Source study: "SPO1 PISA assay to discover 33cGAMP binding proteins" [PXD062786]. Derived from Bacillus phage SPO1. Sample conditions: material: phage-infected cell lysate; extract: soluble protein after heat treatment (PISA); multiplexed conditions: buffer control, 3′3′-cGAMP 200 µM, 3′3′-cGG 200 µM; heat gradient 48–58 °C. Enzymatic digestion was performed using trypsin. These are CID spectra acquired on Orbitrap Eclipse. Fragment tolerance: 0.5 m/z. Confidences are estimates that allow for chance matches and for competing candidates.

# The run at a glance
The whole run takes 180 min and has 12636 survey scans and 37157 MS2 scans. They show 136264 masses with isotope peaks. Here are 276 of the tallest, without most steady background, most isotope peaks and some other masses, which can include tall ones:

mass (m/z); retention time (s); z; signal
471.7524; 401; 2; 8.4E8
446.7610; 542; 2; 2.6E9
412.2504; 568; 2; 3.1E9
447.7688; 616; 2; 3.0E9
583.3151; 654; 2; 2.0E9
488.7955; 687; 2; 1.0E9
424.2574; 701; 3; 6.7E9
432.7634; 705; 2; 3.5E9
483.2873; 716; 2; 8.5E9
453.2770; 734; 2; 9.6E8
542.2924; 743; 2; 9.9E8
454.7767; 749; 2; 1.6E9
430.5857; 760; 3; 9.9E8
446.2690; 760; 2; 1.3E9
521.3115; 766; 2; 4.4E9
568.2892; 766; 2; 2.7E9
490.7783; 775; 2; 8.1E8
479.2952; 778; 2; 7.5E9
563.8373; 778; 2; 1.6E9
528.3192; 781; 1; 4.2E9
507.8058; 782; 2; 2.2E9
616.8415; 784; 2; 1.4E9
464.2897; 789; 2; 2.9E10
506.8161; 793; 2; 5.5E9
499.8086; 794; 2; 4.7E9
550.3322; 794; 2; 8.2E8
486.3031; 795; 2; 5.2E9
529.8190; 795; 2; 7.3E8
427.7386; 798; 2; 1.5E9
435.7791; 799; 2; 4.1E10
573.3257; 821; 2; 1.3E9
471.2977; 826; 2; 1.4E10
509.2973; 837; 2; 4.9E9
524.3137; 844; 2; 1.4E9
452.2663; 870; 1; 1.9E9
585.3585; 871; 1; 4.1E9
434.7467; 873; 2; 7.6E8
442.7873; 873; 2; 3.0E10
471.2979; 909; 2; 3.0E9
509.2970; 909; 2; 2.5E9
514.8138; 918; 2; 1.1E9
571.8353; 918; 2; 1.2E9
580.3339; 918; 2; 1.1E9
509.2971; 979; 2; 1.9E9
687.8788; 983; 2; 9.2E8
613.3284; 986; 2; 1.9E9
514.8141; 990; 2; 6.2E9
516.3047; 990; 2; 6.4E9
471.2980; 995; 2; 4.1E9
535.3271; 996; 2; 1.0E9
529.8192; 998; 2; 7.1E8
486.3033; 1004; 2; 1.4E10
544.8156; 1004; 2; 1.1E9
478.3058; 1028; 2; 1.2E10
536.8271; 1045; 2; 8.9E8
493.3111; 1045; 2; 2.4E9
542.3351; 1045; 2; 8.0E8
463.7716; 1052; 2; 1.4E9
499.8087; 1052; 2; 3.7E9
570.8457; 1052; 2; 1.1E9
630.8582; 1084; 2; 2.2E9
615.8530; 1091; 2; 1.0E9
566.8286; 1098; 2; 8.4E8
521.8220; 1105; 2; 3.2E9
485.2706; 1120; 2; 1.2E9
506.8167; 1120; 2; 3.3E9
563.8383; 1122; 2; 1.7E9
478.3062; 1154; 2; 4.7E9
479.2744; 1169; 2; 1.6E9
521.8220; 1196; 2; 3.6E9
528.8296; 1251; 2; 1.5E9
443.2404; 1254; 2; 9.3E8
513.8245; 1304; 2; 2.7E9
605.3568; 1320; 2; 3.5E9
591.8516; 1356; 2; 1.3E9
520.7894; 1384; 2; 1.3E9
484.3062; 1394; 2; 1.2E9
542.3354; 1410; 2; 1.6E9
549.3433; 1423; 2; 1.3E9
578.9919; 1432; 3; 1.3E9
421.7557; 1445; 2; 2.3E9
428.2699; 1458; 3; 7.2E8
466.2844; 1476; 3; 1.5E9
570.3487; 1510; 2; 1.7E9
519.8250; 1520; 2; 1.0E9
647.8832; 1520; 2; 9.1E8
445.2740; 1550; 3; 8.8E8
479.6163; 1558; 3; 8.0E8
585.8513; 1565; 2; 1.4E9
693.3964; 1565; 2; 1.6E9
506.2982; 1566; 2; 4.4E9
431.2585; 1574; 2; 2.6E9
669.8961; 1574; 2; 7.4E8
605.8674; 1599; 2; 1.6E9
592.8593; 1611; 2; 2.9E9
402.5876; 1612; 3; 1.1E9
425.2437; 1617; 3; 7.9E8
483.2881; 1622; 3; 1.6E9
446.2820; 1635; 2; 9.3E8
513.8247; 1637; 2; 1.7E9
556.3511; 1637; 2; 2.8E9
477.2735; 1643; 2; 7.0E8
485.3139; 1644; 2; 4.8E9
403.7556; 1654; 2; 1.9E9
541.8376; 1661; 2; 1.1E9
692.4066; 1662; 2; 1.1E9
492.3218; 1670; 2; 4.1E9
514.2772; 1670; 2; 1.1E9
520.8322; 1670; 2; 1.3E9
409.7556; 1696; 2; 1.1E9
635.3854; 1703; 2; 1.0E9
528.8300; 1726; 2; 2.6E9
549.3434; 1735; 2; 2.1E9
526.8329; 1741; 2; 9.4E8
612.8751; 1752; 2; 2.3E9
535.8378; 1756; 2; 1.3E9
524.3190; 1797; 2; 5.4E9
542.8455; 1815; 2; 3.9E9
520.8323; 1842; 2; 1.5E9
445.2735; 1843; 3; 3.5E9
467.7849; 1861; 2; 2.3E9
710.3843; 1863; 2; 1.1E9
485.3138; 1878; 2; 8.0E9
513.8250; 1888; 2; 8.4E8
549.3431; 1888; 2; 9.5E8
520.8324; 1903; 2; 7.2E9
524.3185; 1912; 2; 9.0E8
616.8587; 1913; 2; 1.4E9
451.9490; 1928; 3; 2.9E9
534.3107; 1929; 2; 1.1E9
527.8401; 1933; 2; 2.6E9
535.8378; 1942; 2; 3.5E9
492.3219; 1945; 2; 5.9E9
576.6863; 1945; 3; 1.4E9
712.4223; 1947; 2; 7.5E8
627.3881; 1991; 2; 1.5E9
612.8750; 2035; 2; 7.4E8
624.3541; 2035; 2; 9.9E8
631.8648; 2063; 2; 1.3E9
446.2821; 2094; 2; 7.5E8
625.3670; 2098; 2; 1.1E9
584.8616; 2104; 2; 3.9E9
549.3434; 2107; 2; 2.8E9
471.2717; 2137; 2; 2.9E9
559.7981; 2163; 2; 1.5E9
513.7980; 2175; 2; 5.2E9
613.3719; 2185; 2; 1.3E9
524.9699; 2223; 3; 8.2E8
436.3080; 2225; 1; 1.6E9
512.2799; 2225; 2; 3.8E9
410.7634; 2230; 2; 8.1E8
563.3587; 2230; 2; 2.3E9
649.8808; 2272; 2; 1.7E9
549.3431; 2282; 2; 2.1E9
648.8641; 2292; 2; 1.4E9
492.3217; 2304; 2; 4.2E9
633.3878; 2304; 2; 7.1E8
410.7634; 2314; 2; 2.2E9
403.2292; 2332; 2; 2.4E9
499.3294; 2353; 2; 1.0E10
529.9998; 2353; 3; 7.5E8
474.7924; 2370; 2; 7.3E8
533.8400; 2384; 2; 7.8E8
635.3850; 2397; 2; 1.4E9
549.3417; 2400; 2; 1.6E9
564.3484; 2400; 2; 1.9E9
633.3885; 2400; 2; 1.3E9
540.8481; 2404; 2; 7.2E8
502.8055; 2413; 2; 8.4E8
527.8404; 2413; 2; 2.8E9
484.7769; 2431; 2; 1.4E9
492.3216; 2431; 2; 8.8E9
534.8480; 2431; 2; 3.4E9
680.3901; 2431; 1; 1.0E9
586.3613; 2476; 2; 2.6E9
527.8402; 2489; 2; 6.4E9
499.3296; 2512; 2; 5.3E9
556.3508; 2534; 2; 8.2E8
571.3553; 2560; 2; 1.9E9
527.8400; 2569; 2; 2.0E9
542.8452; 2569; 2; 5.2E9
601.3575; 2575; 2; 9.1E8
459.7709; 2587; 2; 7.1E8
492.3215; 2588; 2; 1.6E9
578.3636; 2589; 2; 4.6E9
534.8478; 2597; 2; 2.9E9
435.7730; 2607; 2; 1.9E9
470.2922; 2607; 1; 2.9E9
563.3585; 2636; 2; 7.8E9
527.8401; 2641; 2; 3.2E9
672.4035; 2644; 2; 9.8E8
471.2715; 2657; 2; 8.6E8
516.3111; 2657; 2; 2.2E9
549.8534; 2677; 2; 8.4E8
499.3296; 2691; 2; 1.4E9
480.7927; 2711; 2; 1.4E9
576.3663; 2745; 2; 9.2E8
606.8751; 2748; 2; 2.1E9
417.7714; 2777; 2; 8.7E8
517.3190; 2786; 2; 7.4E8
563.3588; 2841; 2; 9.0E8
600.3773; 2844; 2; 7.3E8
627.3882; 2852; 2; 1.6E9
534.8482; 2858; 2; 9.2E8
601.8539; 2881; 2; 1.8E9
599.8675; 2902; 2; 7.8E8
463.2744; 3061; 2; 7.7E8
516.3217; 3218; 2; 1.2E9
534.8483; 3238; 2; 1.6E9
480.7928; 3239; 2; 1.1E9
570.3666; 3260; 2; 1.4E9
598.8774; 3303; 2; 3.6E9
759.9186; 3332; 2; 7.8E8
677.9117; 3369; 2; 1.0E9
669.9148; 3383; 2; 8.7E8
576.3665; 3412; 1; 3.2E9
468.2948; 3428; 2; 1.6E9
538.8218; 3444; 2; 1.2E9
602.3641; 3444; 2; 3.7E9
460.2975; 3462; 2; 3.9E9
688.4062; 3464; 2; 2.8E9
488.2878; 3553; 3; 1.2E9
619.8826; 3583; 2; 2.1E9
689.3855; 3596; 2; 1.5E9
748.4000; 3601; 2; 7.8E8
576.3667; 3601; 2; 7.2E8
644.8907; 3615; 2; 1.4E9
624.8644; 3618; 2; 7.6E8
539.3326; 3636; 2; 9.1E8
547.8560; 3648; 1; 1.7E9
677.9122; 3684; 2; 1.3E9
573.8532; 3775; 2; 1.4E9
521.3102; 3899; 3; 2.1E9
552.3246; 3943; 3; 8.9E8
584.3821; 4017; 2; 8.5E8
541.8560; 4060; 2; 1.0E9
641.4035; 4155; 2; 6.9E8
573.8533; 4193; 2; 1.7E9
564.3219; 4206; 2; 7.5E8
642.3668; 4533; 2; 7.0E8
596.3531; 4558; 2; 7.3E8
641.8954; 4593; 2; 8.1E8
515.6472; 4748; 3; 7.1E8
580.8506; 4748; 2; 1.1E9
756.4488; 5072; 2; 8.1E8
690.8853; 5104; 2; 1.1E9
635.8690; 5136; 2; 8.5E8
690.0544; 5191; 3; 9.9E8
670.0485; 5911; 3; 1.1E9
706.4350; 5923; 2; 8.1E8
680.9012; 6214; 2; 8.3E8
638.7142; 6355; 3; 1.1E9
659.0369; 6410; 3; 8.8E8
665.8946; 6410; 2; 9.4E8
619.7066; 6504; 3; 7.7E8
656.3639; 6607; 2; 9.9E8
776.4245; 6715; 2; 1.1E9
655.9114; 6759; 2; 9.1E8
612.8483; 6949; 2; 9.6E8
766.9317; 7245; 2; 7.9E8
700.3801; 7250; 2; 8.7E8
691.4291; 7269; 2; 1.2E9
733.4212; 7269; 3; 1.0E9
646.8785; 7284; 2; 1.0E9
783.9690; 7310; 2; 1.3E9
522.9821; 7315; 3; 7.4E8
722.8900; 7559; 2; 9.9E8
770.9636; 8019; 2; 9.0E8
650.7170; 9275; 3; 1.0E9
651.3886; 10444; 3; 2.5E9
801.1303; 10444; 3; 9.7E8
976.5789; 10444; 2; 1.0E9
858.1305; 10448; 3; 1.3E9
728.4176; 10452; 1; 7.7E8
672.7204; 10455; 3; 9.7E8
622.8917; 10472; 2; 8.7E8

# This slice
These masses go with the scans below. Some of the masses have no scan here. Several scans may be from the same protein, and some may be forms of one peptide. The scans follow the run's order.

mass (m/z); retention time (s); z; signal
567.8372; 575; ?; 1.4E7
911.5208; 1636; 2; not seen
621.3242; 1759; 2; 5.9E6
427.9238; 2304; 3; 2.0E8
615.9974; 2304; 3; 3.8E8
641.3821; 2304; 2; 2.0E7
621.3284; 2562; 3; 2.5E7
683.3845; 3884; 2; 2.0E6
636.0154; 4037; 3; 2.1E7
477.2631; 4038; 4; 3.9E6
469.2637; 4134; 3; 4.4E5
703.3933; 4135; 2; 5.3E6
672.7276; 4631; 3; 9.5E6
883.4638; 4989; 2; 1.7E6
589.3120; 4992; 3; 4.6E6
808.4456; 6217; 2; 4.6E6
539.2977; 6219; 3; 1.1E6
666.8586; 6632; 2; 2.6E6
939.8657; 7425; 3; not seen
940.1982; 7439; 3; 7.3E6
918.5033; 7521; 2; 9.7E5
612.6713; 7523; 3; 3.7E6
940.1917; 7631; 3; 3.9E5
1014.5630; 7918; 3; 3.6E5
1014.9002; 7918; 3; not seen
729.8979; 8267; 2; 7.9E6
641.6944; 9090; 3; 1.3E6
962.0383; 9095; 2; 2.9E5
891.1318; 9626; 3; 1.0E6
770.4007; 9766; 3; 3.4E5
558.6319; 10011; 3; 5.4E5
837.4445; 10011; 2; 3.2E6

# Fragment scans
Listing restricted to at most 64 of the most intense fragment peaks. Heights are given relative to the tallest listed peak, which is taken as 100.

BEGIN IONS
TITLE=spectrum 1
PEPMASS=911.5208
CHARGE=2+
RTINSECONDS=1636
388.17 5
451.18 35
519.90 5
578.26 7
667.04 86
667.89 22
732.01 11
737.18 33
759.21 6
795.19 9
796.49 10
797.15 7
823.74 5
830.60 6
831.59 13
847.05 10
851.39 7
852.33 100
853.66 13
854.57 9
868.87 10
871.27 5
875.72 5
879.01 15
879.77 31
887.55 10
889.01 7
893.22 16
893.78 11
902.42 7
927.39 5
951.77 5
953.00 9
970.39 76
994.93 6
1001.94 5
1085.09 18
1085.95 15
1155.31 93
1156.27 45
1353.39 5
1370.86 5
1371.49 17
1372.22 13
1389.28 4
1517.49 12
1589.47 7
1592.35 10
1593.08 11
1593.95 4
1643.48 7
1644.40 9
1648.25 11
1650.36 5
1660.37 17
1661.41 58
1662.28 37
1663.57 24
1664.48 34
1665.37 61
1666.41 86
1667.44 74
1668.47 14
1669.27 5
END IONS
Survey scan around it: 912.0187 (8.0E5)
Explained peaks: no ion series assigned
Call: unassigned

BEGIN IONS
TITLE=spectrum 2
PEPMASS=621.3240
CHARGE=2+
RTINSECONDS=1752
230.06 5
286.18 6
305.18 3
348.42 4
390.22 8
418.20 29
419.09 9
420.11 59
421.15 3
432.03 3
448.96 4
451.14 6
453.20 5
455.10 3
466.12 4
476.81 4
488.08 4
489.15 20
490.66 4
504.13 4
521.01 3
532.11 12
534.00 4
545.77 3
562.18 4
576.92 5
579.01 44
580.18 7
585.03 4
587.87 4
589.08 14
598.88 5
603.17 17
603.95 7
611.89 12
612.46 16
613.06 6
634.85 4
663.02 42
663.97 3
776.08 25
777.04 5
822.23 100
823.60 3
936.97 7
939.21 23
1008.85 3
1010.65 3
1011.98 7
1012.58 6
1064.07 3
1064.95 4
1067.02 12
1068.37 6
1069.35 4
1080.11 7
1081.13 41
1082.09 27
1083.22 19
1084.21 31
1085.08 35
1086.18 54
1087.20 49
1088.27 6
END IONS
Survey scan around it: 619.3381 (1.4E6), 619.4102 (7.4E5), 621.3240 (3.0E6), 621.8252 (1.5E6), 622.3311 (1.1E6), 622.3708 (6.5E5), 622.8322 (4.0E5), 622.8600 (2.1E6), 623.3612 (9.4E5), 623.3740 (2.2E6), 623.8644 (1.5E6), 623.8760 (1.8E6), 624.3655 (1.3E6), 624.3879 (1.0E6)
Explained peaks: 822.23 (y7) | 420.11 (b1) | 579.01 (y4) | 663.02 (b4) | 776.08 (b5) | 939.21 (b6) | 611.89 (precursor-H2O++) | 580.18 (y4 13C) | 777.04 (b5 13C) | 534.00 (b3) | 466.12 (y3) | 663.97 (b4 13C) | 421.15 (b1 13C)
Call: [TMTpro]-DGGELYQR
Est. probability: 0.98

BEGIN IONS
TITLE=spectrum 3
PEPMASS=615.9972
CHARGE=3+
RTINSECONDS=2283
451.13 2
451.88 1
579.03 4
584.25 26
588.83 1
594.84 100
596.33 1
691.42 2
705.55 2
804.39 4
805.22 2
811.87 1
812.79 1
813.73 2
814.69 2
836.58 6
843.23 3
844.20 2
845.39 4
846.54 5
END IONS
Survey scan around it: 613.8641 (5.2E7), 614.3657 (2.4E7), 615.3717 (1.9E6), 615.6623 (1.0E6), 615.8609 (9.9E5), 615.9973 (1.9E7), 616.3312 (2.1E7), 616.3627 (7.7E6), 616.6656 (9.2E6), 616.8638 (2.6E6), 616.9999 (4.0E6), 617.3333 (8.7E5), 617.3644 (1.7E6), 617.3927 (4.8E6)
Explained peaks: 836.58 (b13++) | 579.03 (b8++)
Call: [TMTpro]-TRPIESPAPGVM[Oxidation]DR
Est. probability: 0.90

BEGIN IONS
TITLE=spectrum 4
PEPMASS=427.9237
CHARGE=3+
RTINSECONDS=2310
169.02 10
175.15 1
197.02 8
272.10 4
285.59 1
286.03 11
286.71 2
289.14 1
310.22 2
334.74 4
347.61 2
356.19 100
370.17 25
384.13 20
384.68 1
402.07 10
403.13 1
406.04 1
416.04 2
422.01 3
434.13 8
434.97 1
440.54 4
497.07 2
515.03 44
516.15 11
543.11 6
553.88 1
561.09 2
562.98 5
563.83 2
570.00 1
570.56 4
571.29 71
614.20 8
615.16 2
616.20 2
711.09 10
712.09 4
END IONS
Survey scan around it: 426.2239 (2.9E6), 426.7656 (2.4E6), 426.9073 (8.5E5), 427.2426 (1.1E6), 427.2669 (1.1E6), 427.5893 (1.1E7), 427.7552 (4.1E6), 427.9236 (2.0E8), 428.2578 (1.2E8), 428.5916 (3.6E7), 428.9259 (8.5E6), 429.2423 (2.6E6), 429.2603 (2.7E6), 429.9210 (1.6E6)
Explained peaks: 356.19 (y6++) | 571.29 (b2) | 515.03 (y4) | 384.13 (b4++ or y3-H2O) | 286.03 (b2++) | 516.15 (y4 13C) | 711.09 (y6) | 402.07 (y3) | 434.13 (b1) | 614.20 (y5) | 543.11 (a2) | 334.74 (b3++) | 272.10 (y2-NH3) | 440.54 (b5++) | 712.09 (y6 13C) | 422.01 (precursor-H2O+++) | 615.16 (y5 13C) | 434.97 (b1 13C) | 403.13 (y3 13C)
Call: [TMTpro]-EHPVLLNR
Est. probability: 0.99

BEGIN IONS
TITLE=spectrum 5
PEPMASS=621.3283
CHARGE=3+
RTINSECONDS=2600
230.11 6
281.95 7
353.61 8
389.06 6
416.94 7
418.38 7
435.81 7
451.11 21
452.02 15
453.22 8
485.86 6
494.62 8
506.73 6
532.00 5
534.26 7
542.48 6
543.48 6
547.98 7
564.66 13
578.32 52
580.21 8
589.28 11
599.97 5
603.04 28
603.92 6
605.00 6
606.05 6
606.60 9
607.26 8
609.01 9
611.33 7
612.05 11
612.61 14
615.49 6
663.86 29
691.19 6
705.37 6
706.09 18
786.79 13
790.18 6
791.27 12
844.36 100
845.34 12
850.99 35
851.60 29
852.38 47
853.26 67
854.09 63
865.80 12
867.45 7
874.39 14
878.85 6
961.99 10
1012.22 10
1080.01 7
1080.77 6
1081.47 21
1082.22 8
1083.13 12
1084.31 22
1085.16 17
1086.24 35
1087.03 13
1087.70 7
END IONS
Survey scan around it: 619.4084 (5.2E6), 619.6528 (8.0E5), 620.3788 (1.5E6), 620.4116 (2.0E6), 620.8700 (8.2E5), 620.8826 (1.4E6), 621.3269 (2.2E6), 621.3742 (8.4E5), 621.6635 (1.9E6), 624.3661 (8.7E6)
Explained peaks: 844.36 (b13++) | 451.11 (b5++) | 706.09 (y6) | 874.39 (y8) | 786.79 (b12++) | 609.01 (y5) | 494.62 (b6++) | 353.61 (y6++) | 705.37 (b11++) | 389.06 (y7++)
Call: [TMTpro]-TRPIESPAPGVM[Dioxidation]DR
Est. probability: 0.90

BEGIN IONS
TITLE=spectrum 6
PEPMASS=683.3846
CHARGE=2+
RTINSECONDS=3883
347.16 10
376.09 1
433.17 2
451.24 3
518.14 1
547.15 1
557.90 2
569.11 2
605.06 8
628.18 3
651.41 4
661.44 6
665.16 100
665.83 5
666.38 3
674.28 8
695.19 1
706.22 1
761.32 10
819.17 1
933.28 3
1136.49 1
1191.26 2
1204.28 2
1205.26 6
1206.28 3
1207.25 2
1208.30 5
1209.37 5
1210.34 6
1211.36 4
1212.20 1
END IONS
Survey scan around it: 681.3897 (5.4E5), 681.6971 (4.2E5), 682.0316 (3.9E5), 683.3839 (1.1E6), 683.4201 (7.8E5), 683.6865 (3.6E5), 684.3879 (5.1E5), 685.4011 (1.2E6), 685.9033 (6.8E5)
Explained peaks: 761.32 (y7) | 605.06 (b3) | 674.28 (precursor-H2O++) | 933.28 (y9) | 433.17 (b1) | 706.22 (b4)
Call: [TMTpro]-QGDTLTSIAR
Est. probability: 0.90

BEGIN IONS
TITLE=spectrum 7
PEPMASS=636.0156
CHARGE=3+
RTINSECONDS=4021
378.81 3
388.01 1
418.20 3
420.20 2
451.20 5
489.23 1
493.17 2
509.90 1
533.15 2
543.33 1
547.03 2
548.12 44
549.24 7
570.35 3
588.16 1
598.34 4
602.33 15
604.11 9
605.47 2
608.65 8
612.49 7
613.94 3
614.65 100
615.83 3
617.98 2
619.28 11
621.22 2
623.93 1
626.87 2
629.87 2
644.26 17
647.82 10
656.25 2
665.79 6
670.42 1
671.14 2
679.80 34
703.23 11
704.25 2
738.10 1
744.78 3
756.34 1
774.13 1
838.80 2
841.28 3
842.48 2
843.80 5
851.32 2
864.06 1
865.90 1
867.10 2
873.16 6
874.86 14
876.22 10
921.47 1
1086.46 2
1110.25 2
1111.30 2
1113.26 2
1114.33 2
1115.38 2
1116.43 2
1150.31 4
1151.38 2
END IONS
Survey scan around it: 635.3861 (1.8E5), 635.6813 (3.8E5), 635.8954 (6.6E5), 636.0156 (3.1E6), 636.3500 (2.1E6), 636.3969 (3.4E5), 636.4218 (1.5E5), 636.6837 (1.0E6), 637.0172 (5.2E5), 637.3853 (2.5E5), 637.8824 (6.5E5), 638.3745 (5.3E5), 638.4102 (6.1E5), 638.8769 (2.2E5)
Explained peaks: 548.12 (y2) | 679.80 (b11++) | 644.26 (b10++) | 602.33 (y9++) | 619.28 (y3) | 703.23 (b4) | 549.24 (y2 13C) | 451.20 (y1) | 1150.31 (b9) | 570.35 (b3-H2O) | 744.78 (y12++) | 418.20 (b1) | 1115.38 (y8-NH3) | 704.25 (b4 13C) | 1151.38 (b9 13C)
Call: [TMTpro]-IAVDAM[Oxidation]GGDHAPK[TMTpro]
Est. probability: 0.99

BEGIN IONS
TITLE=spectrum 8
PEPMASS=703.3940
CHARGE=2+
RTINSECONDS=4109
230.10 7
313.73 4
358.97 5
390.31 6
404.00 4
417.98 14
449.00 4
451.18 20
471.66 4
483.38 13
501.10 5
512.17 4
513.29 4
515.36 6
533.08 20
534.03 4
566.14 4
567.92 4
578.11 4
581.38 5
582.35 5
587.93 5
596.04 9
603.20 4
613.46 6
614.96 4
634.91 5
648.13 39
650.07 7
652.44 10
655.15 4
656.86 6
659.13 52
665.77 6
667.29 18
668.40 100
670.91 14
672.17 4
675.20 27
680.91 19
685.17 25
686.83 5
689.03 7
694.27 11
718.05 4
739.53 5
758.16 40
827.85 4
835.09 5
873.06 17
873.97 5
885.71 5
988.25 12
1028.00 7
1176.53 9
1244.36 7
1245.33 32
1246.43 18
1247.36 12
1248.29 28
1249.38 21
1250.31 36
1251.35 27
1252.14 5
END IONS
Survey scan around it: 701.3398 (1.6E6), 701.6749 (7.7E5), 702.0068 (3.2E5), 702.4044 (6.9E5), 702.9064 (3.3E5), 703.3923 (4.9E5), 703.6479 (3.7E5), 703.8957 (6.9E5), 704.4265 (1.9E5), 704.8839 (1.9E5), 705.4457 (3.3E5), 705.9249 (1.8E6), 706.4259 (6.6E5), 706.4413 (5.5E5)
Explained peaks: 758.16 (y4) | 648.13 (b3) | 451.18 (y1) | 533.08 (b2) | 873.06 (y5) | 417.98 (b1) | 988.25 (y6) | 694.27 (precursor-H2O++) | 596.04 (y2-H2O) | 873.97 (y5 13C) | 534.03 (b2 13C)
Call: [TMTpro]-LDDGSYK[TMTpro]
Est. probability: 0.85

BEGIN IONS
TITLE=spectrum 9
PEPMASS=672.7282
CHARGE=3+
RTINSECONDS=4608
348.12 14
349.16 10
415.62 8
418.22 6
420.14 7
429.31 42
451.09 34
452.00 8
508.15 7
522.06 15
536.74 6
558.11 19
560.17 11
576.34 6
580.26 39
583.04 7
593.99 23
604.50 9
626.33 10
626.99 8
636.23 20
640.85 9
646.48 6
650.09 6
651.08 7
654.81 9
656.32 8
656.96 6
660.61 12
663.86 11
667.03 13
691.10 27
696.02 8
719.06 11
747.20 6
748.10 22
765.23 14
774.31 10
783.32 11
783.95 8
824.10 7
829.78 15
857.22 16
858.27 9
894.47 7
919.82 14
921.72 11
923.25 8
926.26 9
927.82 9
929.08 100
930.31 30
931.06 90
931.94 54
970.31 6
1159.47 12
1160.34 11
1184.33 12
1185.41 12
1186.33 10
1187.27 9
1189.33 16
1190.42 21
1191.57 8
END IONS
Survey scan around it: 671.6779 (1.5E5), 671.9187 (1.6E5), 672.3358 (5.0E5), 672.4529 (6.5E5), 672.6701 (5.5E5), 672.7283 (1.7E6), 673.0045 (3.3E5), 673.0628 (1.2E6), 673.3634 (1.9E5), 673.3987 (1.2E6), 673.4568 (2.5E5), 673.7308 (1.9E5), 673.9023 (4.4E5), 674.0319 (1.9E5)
Explained peaks: 429.31 (b5++) | 580.26 (y8++) | 451.09 (y1) | 636.23 (y3) | 857.22 (b5) | 522.06 (y2) | 765.23 (y4) | 1159.47 (y8) | 783.32 (b12++) | 1160.34 (y8 13C) | 626.33 (b9++) | 774.31 (b12-H2O++) | 858.27 (b5 13C) | 452.00 (y1 13C) | 418.22 (b1) | 747.20 (y4-H2O)
Call: [TMTpro]-LRPGEPPTVENAK[TMTpro]
Est. probability: 0.99

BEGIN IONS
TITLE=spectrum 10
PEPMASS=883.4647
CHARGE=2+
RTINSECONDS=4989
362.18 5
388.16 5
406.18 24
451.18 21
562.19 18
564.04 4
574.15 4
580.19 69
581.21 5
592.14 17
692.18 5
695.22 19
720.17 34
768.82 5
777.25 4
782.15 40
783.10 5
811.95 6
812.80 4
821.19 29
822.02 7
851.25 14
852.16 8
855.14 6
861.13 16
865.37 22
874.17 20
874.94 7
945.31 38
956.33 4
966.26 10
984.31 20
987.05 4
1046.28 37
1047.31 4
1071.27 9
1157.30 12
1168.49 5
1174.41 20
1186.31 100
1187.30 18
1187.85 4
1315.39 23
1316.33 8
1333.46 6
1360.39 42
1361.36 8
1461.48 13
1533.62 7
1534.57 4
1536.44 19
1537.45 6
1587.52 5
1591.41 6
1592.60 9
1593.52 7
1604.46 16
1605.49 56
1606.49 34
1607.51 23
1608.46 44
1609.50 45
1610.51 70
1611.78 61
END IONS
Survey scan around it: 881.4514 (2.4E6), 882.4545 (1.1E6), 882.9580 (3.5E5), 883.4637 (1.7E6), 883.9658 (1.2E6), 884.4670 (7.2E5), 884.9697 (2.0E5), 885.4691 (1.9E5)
Explained peaks: 1186.31 (b7) | 580.19 (y2) | 1360.39 (y8) | 782.15 (y4) | 945.31 (y5) | 1046.28 (y6) | 720.17 (b3) | 821.19 (b4) | 406.18 (b1) | 1315.39 (b8) | 451.18 (y1) | 984.31 (b5) | 1174.41 (y7) | 874.17 (precursor-H2O++) | 695.22 (y3) | 562.19 (y2-H2O) | 1187.30 (b7 13C) | 592.14 (b2) | 1157.30 (y7-NH3) | 966.26 (b5-H2O) | 1071.27 (b6) | 1361.36 (y8 13C) | 1316.33 (b8 13C) | 822.02 (b4 13C) | 692.18 (a3) | 783.10 (y4 13C) | 581.21 (y2 13C) | 1168.49 (b7-H2O) | 1047.31 (y6 13C) | 564.04 (a2) | 956.33 (a5) | 574.15 (b2-H2O)
Call: [TMTpro]-TWQTYSDEK[TMTpro]
Est. probability: 0.99

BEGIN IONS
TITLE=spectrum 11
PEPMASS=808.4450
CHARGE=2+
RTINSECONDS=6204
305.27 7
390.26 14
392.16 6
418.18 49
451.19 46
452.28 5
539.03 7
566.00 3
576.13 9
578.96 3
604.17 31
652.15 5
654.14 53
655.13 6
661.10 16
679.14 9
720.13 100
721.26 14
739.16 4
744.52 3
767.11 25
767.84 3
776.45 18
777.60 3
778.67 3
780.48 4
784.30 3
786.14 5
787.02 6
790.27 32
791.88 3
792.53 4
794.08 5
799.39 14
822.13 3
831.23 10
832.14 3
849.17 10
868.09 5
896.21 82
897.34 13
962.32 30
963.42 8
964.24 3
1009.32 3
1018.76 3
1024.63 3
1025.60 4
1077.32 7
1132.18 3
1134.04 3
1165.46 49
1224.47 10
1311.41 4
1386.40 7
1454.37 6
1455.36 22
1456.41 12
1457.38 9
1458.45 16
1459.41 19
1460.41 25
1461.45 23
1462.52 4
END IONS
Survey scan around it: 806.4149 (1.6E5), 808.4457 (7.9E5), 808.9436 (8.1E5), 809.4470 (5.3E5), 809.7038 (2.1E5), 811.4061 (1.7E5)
Explained peaks: 720.13 (y4) | 896.21 (b5) | 654.14 (b3) | 1165.46 (b8) | 451.19 (y1) | 962.32 (y6) | 767.11 (b4) | 721.26 (y4 13C) | 799.39 (precursor-H2O++) | 897.34 (b5 13C) | 849.17 (y5) | 831.23 (y5-H2O) | 1224.47 (y8) | 963.42 (y6 13C) | 1077.32 (y7) | 539.03 (b2) | 655.13 (b3 13C) | 392.16 (b1) | 452.28 (y1 13C) | 739.16 (a4) | 566.00 (y2)
Call: [TMTpro]-SFDIEPGDK[TMTpro]
Est. probability: 0.99

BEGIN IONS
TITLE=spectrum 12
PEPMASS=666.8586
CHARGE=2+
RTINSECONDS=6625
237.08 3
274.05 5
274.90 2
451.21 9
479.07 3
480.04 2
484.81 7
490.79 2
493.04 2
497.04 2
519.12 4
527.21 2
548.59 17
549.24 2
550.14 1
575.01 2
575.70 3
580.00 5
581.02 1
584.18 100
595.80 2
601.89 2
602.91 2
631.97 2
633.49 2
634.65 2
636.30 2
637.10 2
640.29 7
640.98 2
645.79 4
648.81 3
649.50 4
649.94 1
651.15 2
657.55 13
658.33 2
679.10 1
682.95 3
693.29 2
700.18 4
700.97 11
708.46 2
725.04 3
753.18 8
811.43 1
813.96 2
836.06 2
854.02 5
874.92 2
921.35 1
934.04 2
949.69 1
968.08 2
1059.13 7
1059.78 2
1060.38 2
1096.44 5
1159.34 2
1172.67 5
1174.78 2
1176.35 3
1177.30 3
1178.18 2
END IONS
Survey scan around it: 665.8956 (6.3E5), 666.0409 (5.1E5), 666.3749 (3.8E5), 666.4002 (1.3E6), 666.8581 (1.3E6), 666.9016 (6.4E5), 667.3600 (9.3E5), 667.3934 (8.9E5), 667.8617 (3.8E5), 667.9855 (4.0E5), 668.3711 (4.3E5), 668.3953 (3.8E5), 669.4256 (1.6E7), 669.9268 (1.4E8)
Explained peaks: 657.55 (precursor-H2O++) | 451.21 (y1) | 753.18 (b6) | 640.29 (b5)
Call: [Acetyl]-MTHDLIEK[TMTpro]
Est. probability: 0.75

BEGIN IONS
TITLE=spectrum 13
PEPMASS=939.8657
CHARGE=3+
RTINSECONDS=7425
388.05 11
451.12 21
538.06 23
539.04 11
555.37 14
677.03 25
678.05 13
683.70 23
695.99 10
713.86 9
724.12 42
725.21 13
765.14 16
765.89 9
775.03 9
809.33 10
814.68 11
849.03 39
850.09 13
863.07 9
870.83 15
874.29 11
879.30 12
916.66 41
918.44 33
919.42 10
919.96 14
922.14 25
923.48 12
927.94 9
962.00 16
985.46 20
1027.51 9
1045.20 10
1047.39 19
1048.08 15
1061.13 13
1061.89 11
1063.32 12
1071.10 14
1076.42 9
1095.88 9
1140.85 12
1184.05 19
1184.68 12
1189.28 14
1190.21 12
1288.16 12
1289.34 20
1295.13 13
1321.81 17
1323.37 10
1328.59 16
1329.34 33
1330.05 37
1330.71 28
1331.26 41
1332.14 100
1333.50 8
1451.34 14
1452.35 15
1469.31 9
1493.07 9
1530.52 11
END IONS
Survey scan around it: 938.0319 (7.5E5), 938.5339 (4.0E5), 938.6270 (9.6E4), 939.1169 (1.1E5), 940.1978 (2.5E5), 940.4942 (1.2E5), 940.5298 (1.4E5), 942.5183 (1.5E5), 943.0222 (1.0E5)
Explained peaks: 724.12 (y4) | 849.03 (b5) | 677.03 (b3) | 683.70 (y7++) | 538.06 (y2) | 451.12 (y1) | 1047.39 (b13++) | 765.14 (y8++) | 1452.35 (b10 13C) | 1071.10 (y14++) | 1451.34 (b10) | 1189.28 (b8) | 850.09 (b5 13C) | 1061.13 (b7) | 725.21 (y4 13C) | 678.05 (b3 13C) | 1140.85 (b15++) | 879.30 (y10++) | 1190.21 (b8 13C) | 814.68 (y9++) | 539.04 (y2 13C)
Call: [TMTpro]-EENGDIVQVYK[TMTpro]PIGESK[TMTpro]
Est. probability: 0.99

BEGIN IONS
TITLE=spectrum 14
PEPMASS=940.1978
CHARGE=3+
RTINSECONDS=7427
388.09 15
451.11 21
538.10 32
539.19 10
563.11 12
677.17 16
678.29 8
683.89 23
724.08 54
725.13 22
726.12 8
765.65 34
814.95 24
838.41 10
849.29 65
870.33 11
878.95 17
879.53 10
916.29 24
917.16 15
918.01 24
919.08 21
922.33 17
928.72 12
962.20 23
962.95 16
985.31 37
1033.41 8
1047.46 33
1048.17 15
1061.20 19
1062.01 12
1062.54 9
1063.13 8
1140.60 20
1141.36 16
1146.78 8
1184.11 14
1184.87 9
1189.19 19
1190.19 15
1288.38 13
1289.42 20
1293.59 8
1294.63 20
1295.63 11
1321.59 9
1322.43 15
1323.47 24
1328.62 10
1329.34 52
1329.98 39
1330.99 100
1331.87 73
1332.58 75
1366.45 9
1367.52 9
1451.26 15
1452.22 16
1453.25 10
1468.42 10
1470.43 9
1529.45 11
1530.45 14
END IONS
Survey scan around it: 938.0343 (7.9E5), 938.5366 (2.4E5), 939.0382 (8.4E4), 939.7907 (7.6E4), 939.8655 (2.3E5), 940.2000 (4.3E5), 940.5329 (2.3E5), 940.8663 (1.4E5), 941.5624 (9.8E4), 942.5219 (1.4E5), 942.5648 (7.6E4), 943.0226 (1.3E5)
Explained peaks: 849.29 (b5) | 724.08 (y4) | 985.31 (y12++) | 765.65 (y8++) | 1047.46 (b13++) | 538.10 (y2) | 916.29 (y6-H2O) | 814.95 (y9++) | 683.89 (y7++) | 962.20 (b6) | 725.13 (y4 13C) | 451.11 (y1) | 1140.60 (b15++) | 1061.20 (b7) | 1189.19 (b8) | 878.95 (y10++) | 677.17 (b3) | 1190.19 (b8 13C) | 917.16 (y6-H2O 13C) | 1288.38 (b9) | 1062.01 (b7 13C) | 563.11 (b2) | 928.72 (y11++) | 539.19 (y2 13C) | 1366.45 (y7) | 1367.52 (y7 13C) | 678.29 (b3 13C)
Call: [TMTpro]-EENGDIVQVYK[TMTpro]PIGESK[TMTpro] selected as M+1
Est. probability: 0.99

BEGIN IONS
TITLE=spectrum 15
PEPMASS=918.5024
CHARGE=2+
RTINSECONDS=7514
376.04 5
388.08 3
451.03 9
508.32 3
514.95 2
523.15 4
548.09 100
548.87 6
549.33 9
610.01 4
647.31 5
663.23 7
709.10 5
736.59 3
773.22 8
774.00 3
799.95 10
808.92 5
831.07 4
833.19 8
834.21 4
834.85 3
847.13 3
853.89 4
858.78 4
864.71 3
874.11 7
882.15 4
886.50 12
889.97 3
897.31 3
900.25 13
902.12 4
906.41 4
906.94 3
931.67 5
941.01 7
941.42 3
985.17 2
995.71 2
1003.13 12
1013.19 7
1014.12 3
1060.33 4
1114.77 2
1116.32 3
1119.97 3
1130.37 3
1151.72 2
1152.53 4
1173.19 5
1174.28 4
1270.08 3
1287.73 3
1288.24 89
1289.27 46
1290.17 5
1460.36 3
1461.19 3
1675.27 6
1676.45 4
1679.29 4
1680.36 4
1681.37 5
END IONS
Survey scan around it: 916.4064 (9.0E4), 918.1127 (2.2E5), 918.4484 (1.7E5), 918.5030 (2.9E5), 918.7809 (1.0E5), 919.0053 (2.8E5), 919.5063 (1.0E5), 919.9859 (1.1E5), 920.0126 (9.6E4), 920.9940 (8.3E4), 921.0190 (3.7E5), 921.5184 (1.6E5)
Explained peaks: 548.09 (y2) | 1288.24 (b9) | 1289.27 (b9 13C) | 1003.13 (b6) | 451.03 (y1) | 773.22 (b4) | 833.19 (y5) | 663.23 (y3) | 874.11 (b5) | 376.04 (b1) | 1173.19 (b8) | 610.01 (b3) | 834.21 (y5 13C) | 523.15 (b2) | 1060.33 (b7) | 1174.28 (b8 13C) | 1460.36 (y10) | 1461.19 (y10 13C) | 985.17 (b6-H2O)
Call: [TMTpro]-AFSYTEGLDPK[TMTpro]
Est. probability: 0.99

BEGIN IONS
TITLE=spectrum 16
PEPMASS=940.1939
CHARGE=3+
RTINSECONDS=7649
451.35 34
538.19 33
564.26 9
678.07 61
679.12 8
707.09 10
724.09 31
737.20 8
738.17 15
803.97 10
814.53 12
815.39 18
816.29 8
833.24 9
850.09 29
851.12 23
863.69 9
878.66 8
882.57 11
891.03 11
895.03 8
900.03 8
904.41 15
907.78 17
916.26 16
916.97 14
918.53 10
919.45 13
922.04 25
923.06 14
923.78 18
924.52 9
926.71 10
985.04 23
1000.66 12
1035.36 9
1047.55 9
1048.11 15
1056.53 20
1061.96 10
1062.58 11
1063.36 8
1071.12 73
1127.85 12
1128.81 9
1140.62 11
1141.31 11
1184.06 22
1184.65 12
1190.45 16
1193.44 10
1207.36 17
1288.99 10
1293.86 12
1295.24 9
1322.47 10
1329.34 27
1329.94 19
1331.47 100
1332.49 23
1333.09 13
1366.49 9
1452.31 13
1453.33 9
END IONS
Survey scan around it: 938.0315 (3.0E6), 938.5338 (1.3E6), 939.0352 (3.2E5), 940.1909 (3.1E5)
Against scan 13, this peptide measures about 0.98 Da heavier. Recurring here: scan 13's b15++, y1, y2, y4 and y14++.
Explained peaks: 1071.12 (y14++) | 678.07 (b3) | 451.35 (y1) | 538.19 (y2) | 724.09 (y4) | 850.09 (b5) | 985.04 (y12++) | 1190.45 (b8) | 1048.11 (b13++) | 1141.31 (b15++) | 1193.44 (y16++) | 1366.49 (y7) | 833.24 (b5-NH3) | 679.12 (b3 13C)
Call: [TMTpro]-EEN[Deamidated]GDIVQVYK[TMTpro]PIGESK[TMTpro]
Est. probability: 0.95

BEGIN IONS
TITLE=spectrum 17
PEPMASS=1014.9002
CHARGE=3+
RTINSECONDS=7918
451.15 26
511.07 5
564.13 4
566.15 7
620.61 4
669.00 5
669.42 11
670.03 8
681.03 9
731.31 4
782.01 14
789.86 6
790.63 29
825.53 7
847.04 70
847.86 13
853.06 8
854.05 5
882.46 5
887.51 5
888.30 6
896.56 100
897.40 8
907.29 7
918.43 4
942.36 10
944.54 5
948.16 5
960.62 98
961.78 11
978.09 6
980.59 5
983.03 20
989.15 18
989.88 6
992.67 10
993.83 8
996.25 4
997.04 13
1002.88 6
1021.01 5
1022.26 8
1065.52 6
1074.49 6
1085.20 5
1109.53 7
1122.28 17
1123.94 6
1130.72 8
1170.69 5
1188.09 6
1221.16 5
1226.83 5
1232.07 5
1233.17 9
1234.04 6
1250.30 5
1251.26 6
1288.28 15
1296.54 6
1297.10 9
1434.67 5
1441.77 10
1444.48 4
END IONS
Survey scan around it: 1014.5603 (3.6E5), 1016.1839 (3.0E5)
Explained peaks: 896.56 (b10++) | 960.62 (b11++) | 847.04 (b9++) | 790.63 (b8++) | 451.15 (y1) | 1122.28 (y8) | 782.01 (y4) | 669.42 (b6++) | 681.03 (y3) | 566.15 (y2) | 1250.30 (y9)
Call: [TMTpro]-LK[TMTpro]EENDLELVQTPAATDDK[TMTpro] selected as M+1
Est. probability: 0.99

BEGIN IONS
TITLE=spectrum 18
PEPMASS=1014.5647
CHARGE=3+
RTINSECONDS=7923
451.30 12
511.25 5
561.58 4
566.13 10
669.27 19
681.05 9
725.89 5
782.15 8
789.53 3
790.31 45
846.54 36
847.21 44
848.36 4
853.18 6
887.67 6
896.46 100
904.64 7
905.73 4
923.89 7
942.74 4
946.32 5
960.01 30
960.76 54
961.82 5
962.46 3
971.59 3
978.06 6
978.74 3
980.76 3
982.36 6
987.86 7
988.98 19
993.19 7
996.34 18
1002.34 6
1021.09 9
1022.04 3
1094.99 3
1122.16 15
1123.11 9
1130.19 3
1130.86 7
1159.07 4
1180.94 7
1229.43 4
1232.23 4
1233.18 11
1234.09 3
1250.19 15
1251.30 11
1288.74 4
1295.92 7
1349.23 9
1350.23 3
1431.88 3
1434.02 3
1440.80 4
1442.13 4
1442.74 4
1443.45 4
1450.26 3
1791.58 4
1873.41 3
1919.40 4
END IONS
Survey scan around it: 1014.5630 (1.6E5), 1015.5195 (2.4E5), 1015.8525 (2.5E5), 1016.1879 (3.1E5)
Explained peaks: 896.46 (b10++) | 960.76 (b11++) | 790.31 (b8++) | 847.21 (b9++) | 669.27 (b6++) | 1250.19 (y9) | 1122.16 (y8) | 451.30 (y1) | 1251.30 (y9 13C) | 1233.18 (y9-NH3) | 566.13 (y2) | 1349.23 (y10) | 1021.09 (y7) | 1123.11 (y8 13C) | 681.05 (y3) | 782.15 (y4) | 1295.92 (b18++) | 1180.94 (b16++) | 853.18 (y5) | 1791.58 (b10) | 561.58 (y8++) | 1229.43 (b17-H2O++) | 1350.23 (y10 13C) | 1022.04 (y7 13C) | 1094.99 (b14++) | 1234.09 (y9-NH3 13C)
Call: [TMTpro]-LK[TMTpro]EENDLELVQTPAATDDK[TMTpro]
Est. probability: 0.99

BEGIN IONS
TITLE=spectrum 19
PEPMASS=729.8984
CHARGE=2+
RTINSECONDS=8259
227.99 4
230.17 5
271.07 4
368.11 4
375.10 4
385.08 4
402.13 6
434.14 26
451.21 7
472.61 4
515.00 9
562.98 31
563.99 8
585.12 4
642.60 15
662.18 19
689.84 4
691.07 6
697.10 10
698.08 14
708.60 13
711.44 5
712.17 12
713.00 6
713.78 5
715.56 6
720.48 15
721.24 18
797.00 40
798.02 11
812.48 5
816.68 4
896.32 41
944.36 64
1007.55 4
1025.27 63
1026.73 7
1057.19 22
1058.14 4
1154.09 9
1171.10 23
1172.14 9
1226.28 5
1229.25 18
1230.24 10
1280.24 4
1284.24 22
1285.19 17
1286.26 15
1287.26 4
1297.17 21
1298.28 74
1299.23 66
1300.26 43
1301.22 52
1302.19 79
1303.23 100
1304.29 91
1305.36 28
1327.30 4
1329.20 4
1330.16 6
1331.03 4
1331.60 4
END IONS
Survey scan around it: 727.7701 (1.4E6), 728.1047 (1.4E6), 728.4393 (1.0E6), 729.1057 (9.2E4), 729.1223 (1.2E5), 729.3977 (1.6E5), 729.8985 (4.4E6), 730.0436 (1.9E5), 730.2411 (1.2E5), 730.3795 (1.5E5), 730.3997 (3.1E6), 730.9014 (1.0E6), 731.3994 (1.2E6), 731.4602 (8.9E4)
Explained peaks: 944.36 (b5) | 1025.27 (y8) | 896.32 (y7) | 797.00 (b4) | 562.98 (b2) | 434.14 (b1) | 1171.10 (b7) | 1057.19 (b6) | 1284.24 (b8) | 662.18 (y5) | 1285.19 (b8 13C) | 720.48 (precursor-H2O++) | 698.08 (a3) | 798.02 (b4 13C) | 515.00 (y4) | 1172.14 (b7 13C) | 563.99 (b2 13C) | 402.13 (y3) | 385.08 (y3-NH3) | 1058.14 (b6 13C)
Call: [TMTpro]-EEYAFLNLR
Est. probability: 0.99

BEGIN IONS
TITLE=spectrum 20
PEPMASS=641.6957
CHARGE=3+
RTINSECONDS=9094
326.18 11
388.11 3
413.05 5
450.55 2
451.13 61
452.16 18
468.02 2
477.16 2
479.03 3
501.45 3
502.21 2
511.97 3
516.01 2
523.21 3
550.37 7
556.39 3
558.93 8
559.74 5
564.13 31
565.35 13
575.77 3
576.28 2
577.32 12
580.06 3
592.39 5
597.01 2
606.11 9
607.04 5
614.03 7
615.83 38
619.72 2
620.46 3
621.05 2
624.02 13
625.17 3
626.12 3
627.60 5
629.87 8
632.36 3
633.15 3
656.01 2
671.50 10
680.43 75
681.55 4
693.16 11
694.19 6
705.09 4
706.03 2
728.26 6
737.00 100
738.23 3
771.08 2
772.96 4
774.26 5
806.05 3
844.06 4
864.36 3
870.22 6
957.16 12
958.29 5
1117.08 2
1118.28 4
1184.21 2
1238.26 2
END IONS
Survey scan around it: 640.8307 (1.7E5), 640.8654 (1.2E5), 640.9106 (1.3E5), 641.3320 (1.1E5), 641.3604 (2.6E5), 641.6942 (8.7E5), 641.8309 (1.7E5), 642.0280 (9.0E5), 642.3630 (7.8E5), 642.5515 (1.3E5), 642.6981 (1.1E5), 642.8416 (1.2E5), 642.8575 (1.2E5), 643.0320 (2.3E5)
Explained peaks: 737.00 (b11++) | 680.43 (b10++) | 451.13 (y1) | 615.83 (b9++) | 564.13 (y2) | 452.16 (y1 13C) | 693.16 (y3) | 558.93 (b8++) | 694.19 (y3 13C) | 626.12 (b3) | 575.77 (y8++) | 468.02 (b1)
Call: [TMTpro]-YSAFAGTDLELK[TMTpro]
Est. probability: 0.99

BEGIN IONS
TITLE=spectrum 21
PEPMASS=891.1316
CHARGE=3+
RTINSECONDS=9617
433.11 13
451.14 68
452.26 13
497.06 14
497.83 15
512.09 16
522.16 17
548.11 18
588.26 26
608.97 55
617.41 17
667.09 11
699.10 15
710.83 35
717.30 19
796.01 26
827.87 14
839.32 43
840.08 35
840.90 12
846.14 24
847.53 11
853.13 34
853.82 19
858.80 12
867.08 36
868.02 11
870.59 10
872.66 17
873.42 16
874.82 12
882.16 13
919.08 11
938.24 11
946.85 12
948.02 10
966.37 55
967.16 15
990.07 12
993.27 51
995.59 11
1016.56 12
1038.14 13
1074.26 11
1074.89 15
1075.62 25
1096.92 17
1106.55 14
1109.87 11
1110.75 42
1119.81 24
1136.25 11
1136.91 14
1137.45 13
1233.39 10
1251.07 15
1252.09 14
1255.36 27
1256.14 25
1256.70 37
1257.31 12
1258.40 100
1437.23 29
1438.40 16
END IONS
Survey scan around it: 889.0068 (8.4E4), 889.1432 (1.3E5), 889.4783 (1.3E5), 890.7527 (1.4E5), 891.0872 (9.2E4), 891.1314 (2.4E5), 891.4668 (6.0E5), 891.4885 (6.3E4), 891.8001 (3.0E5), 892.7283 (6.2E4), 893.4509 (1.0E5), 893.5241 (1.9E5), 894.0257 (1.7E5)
Explained peaks: 451.14 (y1) | 966.37 (b6) | 993.27 (y5) | 1110.75 (b17++) | 867.08 (b5) | 710.83 (y9++) | 853.13 (y12++) | 588.26 (y2) | 796.01 (b4) | 1119.81 (y17++) | 846.14 (y4) | 717.30 (y3) | 699.10 (y3-H2O) | 1106.55 (y6) | 497.06 (y5++) | 433.11 (b1 or y1-H2O) | 452.26 (y1 13C) | 938.24 (y14++ or a6) | 667.09 (b3) | 868.02 (b5 13C) | 1136.25 (b8) | 1233.39 (b9-H2O)
Call: [TMTpro]-QYAEAVGLDADQLFEEHK[TMTpro]
Est. probability: 0.99

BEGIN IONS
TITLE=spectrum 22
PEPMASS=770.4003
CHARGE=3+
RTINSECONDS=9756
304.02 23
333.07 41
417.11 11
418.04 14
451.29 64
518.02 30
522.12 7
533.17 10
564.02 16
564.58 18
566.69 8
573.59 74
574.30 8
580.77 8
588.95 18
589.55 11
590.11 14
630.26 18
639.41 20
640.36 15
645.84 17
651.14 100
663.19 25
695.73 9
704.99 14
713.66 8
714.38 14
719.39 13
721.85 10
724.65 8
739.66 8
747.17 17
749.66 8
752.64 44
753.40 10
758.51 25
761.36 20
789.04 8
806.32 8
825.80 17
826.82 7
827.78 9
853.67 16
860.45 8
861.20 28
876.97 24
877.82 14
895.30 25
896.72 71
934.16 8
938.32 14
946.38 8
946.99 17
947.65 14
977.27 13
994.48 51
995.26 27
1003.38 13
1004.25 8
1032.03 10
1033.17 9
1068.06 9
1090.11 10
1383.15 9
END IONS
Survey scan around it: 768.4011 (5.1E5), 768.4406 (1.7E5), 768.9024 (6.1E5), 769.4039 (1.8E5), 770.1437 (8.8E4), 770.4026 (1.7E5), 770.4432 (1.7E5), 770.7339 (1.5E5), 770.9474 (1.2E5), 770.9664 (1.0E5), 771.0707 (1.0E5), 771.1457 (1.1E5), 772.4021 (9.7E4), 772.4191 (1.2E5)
Explained peaks: 896.72 (b13++) | 994.48 (b15-H2O++) | 752.64 (y12++) | 518.02 (y4) | 861.20 (b12++) | 304.02 (y2) | 639.41 (b9++) | 630.26 (b9-H2O++) | 588.95 (y5) | 946.99 (b14++) | 418.04 (b1) | 1003.38 (b15++) | 417.11 (y3) | 589.55 (b8++) | 1068.06 (b16++) | 580.77 (b8-H2O++) | 566.69 (y9++) | 946.38 (y16++) | 806.32 (b5)
Call: [TMTpro]-LSTVTEQDVQEWATIER
Est. probability: 0.90

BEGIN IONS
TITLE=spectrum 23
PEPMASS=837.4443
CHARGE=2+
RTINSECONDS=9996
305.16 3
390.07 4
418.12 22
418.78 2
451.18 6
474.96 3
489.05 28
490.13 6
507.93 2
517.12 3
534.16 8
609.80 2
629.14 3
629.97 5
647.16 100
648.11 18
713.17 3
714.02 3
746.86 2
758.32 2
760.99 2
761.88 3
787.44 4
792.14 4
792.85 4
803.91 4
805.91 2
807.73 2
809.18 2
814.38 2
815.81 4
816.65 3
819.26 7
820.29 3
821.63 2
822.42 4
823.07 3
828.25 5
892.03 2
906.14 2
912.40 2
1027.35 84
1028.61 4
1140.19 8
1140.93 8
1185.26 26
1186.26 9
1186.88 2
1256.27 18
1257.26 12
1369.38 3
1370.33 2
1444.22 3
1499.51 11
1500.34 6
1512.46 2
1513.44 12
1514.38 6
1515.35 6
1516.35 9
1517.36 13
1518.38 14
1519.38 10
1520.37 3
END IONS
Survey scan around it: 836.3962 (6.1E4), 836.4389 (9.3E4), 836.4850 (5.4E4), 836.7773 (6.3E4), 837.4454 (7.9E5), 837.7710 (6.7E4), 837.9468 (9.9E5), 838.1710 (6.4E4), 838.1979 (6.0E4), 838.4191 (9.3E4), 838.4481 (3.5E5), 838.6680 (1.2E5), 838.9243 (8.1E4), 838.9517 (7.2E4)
Explained peaks: 647.16 (y5) | 1027.35 (b6) | 489.05 (b2) | 1185.26 (y9) | 418.12 (b1) | 648.11 (y5 13C) | 1256.27 (y10) | 1257.26 (y10 13C) | 1499.51 (b10) | 1186.26 (y9 13C) | 1140.19 (b7) | 534.16 (y4) | 490.13 (b2 13C) | 1500.34 (b10 13C) | 828.25 (precursor-H2O++) | 390.07 (a1) | 517.12 (y4-NH3) | 629.14 (y5-H2O) | 912.40 (b5)
Call: [TMTpro]-LAPYYDLPFDR
Est. probability: 0.95

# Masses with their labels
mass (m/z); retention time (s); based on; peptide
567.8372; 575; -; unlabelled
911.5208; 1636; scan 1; unlabelled
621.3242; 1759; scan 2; [TMTpro]-DGGELYQR
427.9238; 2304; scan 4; [TMTpro]-EHPVLLNR
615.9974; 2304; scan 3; [TMTpro]-TRPIESPAPGVM[Oxidation]DR
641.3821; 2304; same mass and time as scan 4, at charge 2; [TMTpro]-EHPVLLNR
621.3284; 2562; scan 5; [TMTpro]-TRPIESPAPGVM[Dioxidation]DR
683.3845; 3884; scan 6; [TMTpro]-QGDTLTSIAR
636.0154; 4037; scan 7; [TMTpro]-IAVDAM[Oxidation]GGDHAPK[TMTpro]
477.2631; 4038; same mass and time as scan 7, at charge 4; [TMTpro]-IAVDAM[Oxidation]GGDHAPK[TMTpro]
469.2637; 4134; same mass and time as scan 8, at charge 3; [TMTpro]-LDDGSYK[TMTpro]
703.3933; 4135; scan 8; [TMTpro]-LDDGSYK[TMTpro]
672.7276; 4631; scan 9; [TMTpro]-LRPGEPPTVENAK[TMTpro]
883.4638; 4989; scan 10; [TMTpro]-TWQTYSDEK[TMTpro]
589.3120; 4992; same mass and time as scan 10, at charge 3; [TMTpro]-TWQTYSDEK[TMTpro]
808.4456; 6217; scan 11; [TMTpro]-SFDIEPGDK[TMTpro]
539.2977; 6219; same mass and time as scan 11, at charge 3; [TMTpro]-SFDIEPGDK[TMTpro]
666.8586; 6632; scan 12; [Acetyl]-MTHDLIEK[TMTpro] (uncertain)
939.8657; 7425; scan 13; [TMTpro]-EENGDIVQVYK[TMTpro]PIGESK[TMTpro]
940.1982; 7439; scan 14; [TMTpro]-EENGDIVQVYK[TMTpro]PIGESK[TMTpro] selected as M+1
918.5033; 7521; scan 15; [TMTpro]-AFSYTEGLDPK[TMTpro]
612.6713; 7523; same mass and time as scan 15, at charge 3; [TMTpro]-AFSYTEGLDPK[TMTpro]
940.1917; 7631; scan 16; [TMTpro]-EEN[Deamidated]GDIVQVYK[TMTpro]PIGESK[TMTpro]
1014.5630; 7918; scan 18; [TMTpro]-LK[TMTpro]EENDLELVQTPAATDDK[TMTpro]
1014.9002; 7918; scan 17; [TMTpro]-LK[TMTpro]EENDLELVQTPAATDDK[TMTpro] selected as M+1
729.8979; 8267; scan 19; [TMTpro]-EEYAFLNLR
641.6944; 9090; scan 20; [TMTpro]-YSAFAGTDLELK[TMTpro]
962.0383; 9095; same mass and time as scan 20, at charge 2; [TMTpro]-YSAFAGTDLELK[TMTpro]
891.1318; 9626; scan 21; [TMTpro]-QYAEAVGLDADQLFEEHK[TMTpro]
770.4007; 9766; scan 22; [TMTpro]-LSTVTEQDVQEWATIER
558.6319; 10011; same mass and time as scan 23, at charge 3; [TMTpro]-LAPYYDLPFDR
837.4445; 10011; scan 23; [TMTpro]-LAPYYDLPFDR